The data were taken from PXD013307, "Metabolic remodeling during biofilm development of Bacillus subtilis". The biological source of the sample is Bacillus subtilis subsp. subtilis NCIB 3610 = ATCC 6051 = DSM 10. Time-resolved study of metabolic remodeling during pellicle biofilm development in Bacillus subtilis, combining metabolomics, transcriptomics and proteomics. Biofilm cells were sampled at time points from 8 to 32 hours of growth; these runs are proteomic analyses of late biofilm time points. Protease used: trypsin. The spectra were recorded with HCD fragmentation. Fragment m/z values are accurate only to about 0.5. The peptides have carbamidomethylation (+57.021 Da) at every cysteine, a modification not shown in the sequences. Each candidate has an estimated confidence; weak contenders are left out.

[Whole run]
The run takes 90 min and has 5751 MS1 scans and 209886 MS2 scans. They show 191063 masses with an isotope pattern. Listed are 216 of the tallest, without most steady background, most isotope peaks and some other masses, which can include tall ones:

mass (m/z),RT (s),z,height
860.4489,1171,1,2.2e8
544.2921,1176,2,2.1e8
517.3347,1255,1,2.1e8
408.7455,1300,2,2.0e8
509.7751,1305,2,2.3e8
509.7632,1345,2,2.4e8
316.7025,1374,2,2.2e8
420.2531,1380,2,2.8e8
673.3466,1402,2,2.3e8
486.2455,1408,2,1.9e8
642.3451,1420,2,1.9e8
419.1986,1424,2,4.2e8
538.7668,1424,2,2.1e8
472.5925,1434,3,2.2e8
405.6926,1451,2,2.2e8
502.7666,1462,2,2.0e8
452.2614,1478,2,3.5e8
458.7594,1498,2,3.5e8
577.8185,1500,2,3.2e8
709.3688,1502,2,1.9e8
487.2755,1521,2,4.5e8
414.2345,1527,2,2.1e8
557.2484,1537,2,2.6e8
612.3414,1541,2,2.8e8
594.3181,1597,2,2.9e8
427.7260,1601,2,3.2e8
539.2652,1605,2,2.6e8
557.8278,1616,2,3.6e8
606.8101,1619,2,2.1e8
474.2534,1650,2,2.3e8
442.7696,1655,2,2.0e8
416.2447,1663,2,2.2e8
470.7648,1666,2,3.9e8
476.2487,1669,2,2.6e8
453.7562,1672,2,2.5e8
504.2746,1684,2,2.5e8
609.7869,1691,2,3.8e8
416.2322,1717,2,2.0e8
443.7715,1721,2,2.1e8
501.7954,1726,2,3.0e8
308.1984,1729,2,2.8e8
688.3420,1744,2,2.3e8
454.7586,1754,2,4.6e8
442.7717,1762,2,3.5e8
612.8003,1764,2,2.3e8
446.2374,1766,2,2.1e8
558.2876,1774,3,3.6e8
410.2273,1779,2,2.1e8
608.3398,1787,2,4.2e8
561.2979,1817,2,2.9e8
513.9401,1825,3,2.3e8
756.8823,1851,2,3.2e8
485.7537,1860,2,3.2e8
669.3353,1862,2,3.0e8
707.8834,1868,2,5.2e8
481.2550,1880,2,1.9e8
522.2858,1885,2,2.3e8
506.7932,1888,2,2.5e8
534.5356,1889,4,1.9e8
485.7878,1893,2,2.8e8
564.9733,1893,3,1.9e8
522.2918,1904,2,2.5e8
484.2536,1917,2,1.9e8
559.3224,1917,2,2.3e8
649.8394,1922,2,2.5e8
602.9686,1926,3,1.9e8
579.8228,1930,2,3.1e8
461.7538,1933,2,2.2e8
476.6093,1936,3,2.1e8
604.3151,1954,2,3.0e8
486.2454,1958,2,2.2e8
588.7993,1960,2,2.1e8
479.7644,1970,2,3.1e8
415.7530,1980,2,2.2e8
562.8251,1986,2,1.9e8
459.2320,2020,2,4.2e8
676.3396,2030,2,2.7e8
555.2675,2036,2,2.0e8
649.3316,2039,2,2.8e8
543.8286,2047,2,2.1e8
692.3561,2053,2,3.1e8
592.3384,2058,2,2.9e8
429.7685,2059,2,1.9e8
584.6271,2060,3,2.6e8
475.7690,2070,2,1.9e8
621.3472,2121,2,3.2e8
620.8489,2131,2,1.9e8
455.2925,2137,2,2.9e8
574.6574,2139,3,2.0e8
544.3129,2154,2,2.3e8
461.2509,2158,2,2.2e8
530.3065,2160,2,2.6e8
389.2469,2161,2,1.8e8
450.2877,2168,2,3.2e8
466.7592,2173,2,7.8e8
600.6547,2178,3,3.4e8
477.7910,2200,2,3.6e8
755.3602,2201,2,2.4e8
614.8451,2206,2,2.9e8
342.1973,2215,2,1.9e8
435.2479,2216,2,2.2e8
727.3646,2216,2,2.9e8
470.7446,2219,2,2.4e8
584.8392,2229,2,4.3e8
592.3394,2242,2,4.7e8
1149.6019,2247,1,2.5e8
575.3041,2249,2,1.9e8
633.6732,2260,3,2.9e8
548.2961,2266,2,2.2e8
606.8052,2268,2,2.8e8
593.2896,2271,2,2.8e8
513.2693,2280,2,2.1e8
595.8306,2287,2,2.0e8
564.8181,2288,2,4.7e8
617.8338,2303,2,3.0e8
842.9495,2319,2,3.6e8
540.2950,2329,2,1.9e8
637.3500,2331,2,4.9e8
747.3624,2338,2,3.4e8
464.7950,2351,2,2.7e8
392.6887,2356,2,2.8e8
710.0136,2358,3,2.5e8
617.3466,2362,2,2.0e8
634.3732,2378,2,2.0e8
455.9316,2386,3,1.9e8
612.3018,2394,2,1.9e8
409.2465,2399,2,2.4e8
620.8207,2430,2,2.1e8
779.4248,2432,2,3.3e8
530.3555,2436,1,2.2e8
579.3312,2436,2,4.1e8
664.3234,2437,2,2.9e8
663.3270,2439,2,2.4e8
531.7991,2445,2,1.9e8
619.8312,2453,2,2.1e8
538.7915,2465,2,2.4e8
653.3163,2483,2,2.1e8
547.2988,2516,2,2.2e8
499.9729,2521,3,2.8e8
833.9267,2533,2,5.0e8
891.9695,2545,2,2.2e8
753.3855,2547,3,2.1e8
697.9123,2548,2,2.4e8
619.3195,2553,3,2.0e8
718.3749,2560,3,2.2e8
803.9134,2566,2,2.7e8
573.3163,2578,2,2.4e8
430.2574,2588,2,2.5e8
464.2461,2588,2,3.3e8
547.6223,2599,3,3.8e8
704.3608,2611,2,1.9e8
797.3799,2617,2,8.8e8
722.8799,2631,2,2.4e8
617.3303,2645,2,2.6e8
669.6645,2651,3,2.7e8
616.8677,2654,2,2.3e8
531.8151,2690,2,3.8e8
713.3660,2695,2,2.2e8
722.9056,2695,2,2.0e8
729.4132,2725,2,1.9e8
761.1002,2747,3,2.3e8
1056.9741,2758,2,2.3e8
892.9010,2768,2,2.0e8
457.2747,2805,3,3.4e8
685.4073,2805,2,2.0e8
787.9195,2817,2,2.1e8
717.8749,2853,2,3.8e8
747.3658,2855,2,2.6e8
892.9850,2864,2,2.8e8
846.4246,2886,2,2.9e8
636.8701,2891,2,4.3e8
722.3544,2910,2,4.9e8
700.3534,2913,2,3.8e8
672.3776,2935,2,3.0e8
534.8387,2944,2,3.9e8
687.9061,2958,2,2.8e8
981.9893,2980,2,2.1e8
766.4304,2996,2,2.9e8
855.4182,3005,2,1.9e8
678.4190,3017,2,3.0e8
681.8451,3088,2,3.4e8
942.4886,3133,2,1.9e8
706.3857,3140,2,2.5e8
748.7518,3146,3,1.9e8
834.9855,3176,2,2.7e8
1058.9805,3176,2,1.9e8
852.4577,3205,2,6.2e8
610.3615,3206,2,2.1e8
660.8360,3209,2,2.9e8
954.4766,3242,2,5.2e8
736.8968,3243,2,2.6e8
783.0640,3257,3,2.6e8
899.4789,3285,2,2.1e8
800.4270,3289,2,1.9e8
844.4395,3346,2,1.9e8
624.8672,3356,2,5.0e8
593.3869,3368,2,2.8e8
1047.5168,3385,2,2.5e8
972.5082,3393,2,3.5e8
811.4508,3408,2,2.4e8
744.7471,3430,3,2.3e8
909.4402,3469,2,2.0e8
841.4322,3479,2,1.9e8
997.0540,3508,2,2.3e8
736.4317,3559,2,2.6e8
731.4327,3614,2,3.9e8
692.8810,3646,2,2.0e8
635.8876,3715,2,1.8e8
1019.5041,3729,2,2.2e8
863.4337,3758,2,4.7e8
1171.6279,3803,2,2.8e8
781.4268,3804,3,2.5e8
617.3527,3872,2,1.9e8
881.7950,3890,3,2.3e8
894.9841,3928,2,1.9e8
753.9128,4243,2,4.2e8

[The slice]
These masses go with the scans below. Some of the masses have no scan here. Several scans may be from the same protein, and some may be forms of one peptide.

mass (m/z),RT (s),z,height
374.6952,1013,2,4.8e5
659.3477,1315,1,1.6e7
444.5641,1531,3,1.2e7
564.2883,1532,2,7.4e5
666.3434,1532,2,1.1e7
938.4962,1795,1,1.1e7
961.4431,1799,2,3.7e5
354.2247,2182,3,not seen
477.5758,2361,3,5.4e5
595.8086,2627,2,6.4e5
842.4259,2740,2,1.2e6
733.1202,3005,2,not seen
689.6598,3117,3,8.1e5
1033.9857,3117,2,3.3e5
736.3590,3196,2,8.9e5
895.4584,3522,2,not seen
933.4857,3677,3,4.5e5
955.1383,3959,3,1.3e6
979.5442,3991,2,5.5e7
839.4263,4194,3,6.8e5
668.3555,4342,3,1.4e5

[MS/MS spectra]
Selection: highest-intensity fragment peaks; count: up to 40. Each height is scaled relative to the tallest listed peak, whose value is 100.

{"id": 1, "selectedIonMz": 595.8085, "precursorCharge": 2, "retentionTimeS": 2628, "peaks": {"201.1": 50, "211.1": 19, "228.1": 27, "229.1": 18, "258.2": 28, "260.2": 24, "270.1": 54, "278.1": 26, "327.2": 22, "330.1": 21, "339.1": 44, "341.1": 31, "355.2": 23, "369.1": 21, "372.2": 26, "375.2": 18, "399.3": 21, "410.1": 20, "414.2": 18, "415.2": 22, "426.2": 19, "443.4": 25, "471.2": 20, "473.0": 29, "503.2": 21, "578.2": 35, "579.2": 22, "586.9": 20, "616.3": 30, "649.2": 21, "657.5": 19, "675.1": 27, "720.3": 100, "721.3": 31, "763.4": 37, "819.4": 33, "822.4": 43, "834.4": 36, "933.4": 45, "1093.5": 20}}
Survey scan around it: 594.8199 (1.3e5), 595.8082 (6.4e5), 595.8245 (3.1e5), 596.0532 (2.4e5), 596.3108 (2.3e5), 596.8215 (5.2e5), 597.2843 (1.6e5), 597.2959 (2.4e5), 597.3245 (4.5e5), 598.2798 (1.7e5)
Top hit: SGLNVAEELMK
Match confidence: 99%
Peak annotations: b(3) 258.2; y(2) 278.1; b(4)-NH3 355.2; b(4) 372.2; y(7)++ 410.1; b(5) 471.2; y(4)-NH3 503.2; precursor-H2O++ 586.9; y(5) 649.2; y(6) 720.3; y(6) isotope 721.3; y(7) 819.4; y(8) 933.4

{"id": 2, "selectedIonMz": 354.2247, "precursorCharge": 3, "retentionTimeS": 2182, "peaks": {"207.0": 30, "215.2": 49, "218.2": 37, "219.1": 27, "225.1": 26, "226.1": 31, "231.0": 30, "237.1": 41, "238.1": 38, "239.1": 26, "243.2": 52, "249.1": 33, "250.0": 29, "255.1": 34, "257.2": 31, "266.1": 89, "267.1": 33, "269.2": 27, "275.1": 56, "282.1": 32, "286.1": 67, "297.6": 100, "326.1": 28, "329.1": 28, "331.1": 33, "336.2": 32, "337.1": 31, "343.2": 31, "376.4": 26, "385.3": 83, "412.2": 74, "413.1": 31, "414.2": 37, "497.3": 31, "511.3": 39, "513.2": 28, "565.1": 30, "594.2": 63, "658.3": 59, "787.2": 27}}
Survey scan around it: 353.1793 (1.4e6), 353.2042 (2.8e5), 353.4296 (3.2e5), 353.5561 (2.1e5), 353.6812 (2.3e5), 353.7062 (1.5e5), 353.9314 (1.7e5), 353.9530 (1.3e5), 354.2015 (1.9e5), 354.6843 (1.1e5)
Top hit: no confident match

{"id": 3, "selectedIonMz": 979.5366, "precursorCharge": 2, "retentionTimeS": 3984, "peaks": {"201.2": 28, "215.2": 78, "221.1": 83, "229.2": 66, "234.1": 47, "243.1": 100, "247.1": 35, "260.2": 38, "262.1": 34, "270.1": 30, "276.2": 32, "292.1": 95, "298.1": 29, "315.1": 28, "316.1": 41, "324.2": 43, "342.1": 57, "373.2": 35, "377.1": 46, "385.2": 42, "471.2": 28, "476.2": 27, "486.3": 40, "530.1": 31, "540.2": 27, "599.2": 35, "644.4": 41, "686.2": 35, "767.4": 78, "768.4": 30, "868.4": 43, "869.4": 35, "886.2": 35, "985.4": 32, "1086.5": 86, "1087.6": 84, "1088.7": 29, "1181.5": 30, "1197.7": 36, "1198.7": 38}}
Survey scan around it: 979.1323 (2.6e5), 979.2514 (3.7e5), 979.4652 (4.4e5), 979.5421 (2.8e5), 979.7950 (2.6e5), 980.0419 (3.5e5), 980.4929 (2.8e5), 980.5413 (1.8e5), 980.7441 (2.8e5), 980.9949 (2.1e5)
Top hit: EIVESWQSMTPALLLLK
Match confidence: 99%
Peak annotations: b(2) 243.1; y(2) 260.2; b(3) 342.1; y(3) 373.2; b(4) 471.2; y(4) 486.3; b(5)-H2O 540.2; y(5) 599.2; y(7) 767.4; y(7) isotope 768.4; y(8) 868.4; y(10) 1086.5

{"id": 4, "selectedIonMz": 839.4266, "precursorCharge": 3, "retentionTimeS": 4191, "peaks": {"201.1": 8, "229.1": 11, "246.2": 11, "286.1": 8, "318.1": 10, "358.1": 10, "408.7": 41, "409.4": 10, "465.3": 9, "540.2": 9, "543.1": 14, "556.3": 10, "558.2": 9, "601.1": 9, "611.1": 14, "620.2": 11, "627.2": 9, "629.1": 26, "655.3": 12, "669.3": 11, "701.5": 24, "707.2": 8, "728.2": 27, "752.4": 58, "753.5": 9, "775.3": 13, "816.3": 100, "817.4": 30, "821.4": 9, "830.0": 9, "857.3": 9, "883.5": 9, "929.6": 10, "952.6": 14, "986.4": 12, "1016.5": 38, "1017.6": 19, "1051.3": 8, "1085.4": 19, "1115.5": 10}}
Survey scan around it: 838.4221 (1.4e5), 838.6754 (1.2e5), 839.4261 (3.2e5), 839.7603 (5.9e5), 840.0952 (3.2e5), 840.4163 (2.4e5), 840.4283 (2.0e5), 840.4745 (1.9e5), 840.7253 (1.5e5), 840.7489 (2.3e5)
Top hit: HFATRMMNKFHDDINDILGIK
Match confidence: 60%
Peak annotations: b(4)++ 229.1; y(10)++ 558.2; y(11)++ 627.2; b(11)++ 701.5; b(13)++ 816.3; y(14)++ 821.4; b(7)-H2O 857.3; y(16)++ 952.6; y(10) 1115.5

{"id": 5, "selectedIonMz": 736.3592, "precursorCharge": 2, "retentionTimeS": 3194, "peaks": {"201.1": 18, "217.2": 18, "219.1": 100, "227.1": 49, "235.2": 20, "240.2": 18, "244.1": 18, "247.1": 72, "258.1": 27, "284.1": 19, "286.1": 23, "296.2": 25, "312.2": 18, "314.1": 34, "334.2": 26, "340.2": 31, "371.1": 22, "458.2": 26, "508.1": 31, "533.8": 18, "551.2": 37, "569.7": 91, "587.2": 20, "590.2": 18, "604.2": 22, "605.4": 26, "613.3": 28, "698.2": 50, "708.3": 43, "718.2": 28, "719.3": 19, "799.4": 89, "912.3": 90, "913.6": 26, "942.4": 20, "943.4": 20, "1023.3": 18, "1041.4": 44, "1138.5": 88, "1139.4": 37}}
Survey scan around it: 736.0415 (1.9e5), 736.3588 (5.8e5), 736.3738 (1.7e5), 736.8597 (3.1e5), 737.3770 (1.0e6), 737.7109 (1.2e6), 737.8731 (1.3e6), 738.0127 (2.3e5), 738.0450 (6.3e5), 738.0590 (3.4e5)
Top hit: VFSPELTFNMMR
Match confidence: 99%
Peak annotations: a(2) 219.1; b(2) 247.1; b(3) 334.2; y(4) 551.2; y(9)++ 569.7; y(10)++ 613.3; y(5) 698.2; y(6) 799.4; y(7) 912.3; y(8) 1041.4; y(9) 1138.5; y(9) isotope 1139.4

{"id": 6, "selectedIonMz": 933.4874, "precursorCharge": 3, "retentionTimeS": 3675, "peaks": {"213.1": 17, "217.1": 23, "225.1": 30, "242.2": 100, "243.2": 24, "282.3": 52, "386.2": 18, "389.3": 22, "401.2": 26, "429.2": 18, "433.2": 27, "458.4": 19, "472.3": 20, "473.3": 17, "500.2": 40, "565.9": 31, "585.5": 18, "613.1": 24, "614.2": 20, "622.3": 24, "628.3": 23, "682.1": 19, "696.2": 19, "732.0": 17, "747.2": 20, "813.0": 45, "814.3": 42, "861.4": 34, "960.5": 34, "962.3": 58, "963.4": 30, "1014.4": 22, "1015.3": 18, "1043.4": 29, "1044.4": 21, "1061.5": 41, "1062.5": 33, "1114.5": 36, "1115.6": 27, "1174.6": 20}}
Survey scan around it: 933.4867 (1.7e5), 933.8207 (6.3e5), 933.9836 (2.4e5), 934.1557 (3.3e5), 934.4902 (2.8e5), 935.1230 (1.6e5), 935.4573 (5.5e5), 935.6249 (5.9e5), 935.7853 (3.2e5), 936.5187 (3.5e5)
Top hit: KPEAFAAAVEYYVNAISLNGASVSQAK
Match confidence: 90%
Peak annotations: y(4)++ 217.1; y(4) 433.2; y(8) 747.2; b(15)++ 813.0; y(9) 861.4; b(18)-H2O++ 960.5; b(10) 1014.4; b(10) isotope 1015.3; y(11)-H2O 1043.4; y(11)-H2O isotope 1044.4; y(11) 1061.5; y(11) isotope 1062.5; y(12) 1174.6

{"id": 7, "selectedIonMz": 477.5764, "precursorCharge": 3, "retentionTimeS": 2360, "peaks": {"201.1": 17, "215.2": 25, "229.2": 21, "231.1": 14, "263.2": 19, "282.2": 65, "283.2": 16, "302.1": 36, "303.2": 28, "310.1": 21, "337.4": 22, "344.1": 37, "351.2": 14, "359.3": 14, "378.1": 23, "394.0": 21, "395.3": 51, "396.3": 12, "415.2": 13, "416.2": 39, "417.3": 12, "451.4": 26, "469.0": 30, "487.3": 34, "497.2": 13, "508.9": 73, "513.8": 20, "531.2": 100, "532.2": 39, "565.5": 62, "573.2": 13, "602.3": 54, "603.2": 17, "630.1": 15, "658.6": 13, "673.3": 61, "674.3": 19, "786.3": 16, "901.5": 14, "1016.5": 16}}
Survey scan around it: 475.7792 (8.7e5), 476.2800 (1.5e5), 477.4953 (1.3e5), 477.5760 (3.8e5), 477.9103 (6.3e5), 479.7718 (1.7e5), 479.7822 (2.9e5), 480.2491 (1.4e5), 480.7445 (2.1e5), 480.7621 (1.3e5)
Top hit: DGEIDDLADAIRK
Match confidence: 99%
Peak annotations: b(3) 302.1; y(2) 303.2; y(6)++ 337.4; y(7)++ 394.0; b(4) 415.2; y(3) 416.2; y(3) isotope 417.3; y(8)++ 451.4; y(4) 487.3; y(9)++ 508.9; y(10)++ 565.5; y(5) 602.3; y(5) isotope 603.2; y(11)++ 630.1; y(12)++ 658.6; y(6) 673.3; y(6) isotope 674.3; y(7) 786.3; y(8) 901.5; y(9) 1016.5

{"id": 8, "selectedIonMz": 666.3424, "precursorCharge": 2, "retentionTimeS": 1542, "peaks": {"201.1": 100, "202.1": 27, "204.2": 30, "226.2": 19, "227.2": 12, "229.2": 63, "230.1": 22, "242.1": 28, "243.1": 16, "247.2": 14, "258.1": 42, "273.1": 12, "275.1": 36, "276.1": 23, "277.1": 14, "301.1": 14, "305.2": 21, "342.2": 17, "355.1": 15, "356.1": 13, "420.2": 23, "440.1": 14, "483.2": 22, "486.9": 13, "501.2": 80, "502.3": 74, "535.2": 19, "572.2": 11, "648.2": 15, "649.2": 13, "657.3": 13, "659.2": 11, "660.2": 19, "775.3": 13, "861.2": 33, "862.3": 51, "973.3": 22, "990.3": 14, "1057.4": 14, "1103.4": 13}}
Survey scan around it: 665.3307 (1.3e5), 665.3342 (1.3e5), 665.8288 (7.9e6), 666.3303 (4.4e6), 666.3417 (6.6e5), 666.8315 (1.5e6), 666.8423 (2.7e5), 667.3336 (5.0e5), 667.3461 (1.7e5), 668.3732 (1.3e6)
Top hit: HHYIFVTETGK
Match confidence: 90%
Peak annotations: y(2) 204.2; a(2) 247.2; b(2) 275.1; y(3) 305.2; b(3)-H2O 420.2; y(5) 535.2; precursor-H2O++ 657.3; y(9) 1057.4

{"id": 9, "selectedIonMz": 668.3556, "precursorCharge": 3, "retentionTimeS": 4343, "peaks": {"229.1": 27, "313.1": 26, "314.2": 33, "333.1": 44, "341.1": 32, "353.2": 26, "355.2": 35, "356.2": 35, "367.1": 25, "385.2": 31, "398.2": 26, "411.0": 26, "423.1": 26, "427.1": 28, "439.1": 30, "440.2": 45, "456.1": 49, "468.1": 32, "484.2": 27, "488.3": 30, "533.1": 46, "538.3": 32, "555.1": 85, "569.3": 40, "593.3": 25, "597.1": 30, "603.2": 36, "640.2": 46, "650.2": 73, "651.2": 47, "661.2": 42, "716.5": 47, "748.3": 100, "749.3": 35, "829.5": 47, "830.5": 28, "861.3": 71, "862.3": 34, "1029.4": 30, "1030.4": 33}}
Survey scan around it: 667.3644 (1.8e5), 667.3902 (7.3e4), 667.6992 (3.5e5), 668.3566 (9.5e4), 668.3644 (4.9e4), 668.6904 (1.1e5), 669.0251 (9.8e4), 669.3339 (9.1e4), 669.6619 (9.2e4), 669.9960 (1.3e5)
Top hit: LAEAMAEIEAILSQSLSAR
Match confidence: 99%
Peak annotations: y(2)-NH3 229.1; b(3) 314.2; y(3) 333.1; b(4)-H2O 367.1; b(4) 385.2; y(5) 533.1; y(6) 661.2; y(7) 748.3; y(7) isotope 749.3; b(8) 829.5; b(8) isotope 830.5; y(8) 861.3; y(8) isotope 862.3; b(10) 1029.4

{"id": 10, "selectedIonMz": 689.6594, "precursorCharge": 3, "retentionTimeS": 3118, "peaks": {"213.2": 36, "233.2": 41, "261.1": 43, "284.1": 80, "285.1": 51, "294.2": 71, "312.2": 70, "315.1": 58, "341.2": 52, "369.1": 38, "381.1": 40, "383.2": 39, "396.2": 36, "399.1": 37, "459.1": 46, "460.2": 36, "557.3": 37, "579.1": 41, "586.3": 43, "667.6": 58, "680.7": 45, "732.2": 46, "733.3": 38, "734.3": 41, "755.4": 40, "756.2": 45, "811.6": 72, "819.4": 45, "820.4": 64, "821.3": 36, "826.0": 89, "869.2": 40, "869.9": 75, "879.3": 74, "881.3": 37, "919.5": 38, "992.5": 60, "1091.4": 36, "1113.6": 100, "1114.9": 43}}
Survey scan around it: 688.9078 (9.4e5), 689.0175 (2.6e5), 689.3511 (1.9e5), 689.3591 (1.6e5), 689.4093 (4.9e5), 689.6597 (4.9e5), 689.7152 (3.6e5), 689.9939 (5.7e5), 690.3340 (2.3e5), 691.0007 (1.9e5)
Top hit: ESISGFINQHDFLSAMDR
Match confidence: 90%
Peak annotations: b(10)++ 557.3; y(5) 579.1; y(11)++ 667.6; b(7) 734.3; y(14)++ 826.0; y(15)++ 869.9; y(9) 1091.4; b(10) 1113.6

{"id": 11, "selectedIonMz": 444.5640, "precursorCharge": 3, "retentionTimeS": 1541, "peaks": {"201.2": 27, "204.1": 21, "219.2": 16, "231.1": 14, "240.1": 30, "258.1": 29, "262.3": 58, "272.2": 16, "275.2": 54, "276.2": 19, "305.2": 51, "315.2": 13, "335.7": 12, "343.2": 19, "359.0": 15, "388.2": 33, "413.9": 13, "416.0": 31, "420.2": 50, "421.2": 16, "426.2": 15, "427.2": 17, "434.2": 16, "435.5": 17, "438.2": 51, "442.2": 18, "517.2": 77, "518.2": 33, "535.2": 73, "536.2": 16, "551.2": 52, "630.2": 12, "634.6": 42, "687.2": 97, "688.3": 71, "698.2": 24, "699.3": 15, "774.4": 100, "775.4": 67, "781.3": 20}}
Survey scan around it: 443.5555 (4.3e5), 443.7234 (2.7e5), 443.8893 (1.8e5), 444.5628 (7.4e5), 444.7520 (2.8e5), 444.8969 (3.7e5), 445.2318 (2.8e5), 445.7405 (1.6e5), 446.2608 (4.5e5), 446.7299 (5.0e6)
Same neutral mass as scan 8, at another charge and at about the same time. The peaks in common include that scan's b(2), y(2), y(3) and y(5).
Top hit: HHYIFVTETGK
Match confidence: 99%
Peak annotations: y(2) 204.1; b(2) 275.2; y(3) 305.2; b(3)-H2O 420.2; b(3)-H2O isotope 421.2; y(4) 434.2; b(3) 438.2; y(5) 535.2; y(5) isotope 536.2; b(4) 551.2; b(5) 698.2; y(7) 781.3

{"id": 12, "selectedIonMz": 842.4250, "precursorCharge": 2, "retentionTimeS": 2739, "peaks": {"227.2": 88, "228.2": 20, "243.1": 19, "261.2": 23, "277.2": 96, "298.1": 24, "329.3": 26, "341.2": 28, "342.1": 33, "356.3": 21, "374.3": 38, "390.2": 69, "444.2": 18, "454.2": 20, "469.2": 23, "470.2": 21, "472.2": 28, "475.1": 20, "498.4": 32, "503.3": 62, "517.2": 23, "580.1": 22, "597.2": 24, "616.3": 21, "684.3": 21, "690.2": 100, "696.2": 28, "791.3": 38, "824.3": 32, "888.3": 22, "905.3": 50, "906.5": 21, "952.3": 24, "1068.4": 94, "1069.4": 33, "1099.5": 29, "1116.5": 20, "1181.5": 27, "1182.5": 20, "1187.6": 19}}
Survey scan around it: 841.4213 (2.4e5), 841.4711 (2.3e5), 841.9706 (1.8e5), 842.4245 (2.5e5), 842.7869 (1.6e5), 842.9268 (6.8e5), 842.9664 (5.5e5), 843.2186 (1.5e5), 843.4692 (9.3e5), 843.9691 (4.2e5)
Top hit: ILFEIYNTPNCTAK
Match confidence: 99%
Peak annotations: b(2) 227.2; b(3)-H2O 356.3; b(3) 374.3; y(8)-H2O++ 444.2; a(4) 475.1; b(4) 503.3; b(5) 616.3; y(6) 690.2; y(7) 791.3; y(8)-NH3 888.3; y(8) 905.3; y(8) isotope 906.5; y(9) 1068.4; y(9) isotope 1069.4; y(10) 1181.5; y(10) isotope 1182.5; b(10)-H2O 1187.6

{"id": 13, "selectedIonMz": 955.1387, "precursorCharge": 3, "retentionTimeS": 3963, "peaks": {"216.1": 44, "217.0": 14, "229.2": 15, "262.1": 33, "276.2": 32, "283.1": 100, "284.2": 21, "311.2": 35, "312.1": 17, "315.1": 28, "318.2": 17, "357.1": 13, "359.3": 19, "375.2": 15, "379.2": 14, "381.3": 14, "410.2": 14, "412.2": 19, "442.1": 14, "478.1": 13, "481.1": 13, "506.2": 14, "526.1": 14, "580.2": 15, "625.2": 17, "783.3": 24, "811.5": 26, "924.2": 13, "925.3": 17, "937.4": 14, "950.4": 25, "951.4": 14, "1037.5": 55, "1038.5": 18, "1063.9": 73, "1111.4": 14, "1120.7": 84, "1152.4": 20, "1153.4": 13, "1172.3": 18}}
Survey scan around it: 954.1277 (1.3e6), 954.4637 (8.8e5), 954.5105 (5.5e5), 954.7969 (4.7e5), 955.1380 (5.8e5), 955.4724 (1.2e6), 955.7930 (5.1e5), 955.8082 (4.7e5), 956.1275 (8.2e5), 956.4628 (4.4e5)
Top hit: FYTNVLGFLNEHIYDSPFSLTETR
Match confidence: 90%
Peak annotations: y(2) 276.2; a(2) 283.1; b(2) 311.2; b(3) 412.2; y(4) 506.2; b(4) 526.1; b(5) 625.2; y(13)++ 783.3; y(8) 950.4; y(8) isotope 951.4; y(9) 1037.5; y(18)++ 1063.9; y(10) 1152.4; y(10) isotope 1153.4

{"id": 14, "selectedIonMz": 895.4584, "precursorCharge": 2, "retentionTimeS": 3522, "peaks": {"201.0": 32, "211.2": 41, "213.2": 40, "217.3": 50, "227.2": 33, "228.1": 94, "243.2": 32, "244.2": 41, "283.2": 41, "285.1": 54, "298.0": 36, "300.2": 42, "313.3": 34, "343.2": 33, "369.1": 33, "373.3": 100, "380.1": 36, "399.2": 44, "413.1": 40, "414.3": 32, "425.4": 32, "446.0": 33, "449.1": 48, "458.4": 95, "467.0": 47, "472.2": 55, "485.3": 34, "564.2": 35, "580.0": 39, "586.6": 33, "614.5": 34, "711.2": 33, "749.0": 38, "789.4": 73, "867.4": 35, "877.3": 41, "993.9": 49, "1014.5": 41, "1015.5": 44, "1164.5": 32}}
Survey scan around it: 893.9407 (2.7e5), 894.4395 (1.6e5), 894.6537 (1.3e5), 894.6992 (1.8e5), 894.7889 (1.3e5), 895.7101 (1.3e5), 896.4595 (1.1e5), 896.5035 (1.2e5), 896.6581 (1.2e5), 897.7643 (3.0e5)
Top hit: NIGELVIFDMGEVPEK
Match confidence: 90%
Peak annotations: b(2) 228.1; b(3) 285.1; y(3) 373.3; y(4) 472.2; y(7) 789.4; y(10) 1164.5

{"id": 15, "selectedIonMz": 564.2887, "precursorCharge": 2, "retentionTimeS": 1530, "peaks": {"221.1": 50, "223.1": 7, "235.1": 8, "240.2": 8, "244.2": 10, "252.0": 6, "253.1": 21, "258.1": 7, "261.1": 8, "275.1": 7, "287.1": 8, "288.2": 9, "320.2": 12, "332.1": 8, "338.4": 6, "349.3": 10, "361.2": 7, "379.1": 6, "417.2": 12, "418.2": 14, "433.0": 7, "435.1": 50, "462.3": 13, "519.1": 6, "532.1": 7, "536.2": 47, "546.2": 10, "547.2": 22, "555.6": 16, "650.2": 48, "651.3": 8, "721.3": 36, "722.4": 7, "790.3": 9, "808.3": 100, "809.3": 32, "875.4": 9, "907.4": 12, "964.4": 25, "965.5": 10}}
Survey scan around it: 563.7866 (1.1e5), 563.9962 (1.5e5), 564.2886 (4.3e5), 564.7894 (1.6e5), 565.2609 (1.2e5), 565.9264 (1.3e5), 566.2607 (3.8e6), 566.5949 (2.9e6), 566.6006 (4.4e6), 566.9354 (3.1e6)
Top hit: YGVSASTISSR
Match confidence: 99%
Peak annotations: b(2) 221.1; y(2)-H2O 244.2; b(3) 320.2; y(3)-NH3 332.1; y(3) 349.3; y(7)++ 361.2; a(4) 379.1; y(4) 462.3; y(5)-NH3 546.2; b(6)-H2O 547.2; precursor-H2O++ 555.6; y(6) 650.2; y(6) isotope 651.3; y(7) 721.3; y(7) isotope 722.4; y(8)-H2O 790.3; y(8) 808.3; y(8) isotope 809.3; y(9) 907.4; y(10) 964.4; y(10) isotope 965.5

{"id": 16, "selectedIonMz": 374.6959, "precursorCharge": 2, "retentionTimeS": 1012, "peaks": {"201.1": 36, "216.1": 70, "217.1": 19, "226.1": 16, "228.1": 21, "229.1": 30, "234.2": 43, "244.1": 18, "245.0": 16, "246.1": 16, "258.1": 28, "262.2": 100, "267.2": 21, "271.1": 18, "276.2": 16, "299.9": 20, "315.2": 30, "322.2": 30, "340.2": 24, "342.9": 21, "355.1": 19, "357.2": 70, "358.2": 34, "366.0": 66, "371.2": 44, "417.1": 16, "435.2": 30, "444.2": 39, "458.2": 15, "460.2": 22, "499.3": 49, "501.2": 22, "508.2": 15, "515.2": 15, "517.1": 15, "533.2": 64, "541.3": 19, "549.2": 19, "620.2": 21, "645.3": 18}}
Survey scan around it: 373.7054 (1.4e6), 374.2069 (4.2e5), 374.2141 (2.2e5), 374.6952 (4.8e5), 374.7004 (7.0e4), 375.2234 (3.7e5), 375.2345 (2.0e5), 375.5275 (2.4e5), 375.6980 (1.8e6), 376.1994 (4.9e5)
Top hit: no confident match

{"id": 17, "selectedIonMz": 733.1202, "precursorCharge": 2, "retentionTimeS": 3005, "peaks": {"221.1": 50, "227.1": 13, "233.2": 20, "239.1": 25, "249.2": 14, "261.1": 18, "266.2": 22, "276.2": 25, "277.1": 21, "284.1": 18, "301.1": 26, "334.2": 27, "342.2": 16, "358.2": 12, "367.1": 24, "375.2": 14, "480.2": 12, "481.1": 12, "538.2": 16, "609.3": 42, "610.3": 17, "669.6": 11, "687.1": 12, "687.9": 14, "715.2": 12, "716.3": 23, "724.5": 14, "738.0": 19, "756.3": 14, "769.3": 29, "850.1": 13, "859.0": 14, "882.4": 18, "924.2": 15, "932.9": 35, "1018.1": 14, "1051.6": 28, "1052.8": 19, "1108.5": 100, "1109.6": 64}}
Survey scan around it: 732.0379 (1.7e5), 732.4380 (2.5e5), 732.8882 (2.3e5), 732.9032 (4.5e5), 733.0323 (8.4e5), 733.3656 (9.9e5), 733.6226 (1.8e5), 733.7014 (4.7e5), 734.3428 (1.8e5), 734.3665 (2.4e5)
Top hit: not identified

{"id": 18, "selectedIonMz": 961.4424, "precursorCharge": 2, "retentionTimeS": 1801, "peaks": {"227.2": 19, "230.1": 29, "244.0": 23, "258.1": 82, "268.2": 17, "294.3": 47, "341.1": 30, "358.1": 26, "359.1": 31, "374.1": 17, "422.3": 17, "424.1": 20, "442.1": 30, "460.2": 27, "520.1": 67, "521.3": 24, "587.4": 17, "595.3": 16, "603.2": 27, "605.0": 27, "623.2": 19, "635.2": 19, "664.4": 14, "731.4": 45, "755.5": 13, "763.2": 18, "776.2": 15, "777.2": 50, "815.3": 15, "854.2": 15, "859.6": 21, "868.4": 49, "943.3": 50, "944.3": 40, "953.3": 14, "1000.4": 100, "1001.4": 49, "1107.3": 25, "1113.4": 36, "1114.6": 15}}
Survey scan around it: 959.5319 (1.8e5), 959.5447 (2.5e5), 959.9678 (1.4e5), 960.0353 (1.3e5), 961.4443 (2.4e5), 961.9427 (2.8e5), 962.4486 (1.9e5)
Top hit: no reliable match

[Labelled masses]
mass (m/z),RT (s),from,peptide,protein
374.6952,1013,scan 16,unassigned,-
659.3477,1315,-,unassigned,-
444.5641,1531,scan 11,HHYIFVTETGK,ybfA
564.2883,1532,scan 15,YGVSASTISSR,yccF
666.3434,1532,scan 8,HHYIFVTETGK,ybfA
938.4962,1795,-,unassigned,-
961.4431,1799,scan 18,unassigned,-
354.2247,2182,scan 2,unassigned,-
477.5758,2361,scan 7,DGEIDDLADAIRK,yvfU
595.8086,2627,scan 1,SGLNVAEELMK,yvfU
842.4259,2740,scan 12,ILFEIYNTPNCTAK,ybfA
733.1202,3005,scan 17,unassigned,-
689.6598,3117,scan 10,ESISGFINQHDFLSAMDR,yccF
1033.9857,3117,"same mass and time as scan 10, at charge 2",ESISGFINQHDFLSAMDR,yccF
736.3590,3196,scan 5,VFSPELTFNMMR,yvfU
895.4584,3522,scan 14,NIGELVIFDMGEVPEK,ywrJ
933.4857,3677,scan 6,KPEAFAAAVEYYVNAISLNGASVSQAK,yccF
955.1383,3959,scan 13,FYTNVLGFLNEHIYDSPFSLTETR,ybfA
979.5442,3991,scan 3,EIVESWQSMTPALLLLK,yccF
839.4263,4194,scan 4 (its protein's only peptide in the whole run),HFATRMMNKFHDDINDILGIK (uncertain),"DUF3920 family protein (A0AAQ3EUU7), if the peptide is right (rests on one peptide)"
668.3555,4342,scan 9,LAEAMAEIEAILSQSLSAR,ybfA

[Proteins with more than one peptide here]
- Scans 1, 5 and 7: 3 peptides of Uncharacterized transcriptional regulatory protein YvfU (yvfU, O07019). These scans cover residues 61-71, 105-117 and 124-135 of its 200 residues.
- Scans 3, 6, 10 and 15: 4 peptides of Uncharacterized protein YccF (yccF, O34478). These scans cover residues 55-72, 117-133, 296-322 and 327-337 of its 358 residues.
- Scans 8, 9, 11, 12 and 13: 4 peptides of Putative HTH-type DNA-binding domain-containing acetyltransferase YbfA (ybfA, O31443). These scans cover residues 18-55, 92-102 and 131-149 of its 305 residues.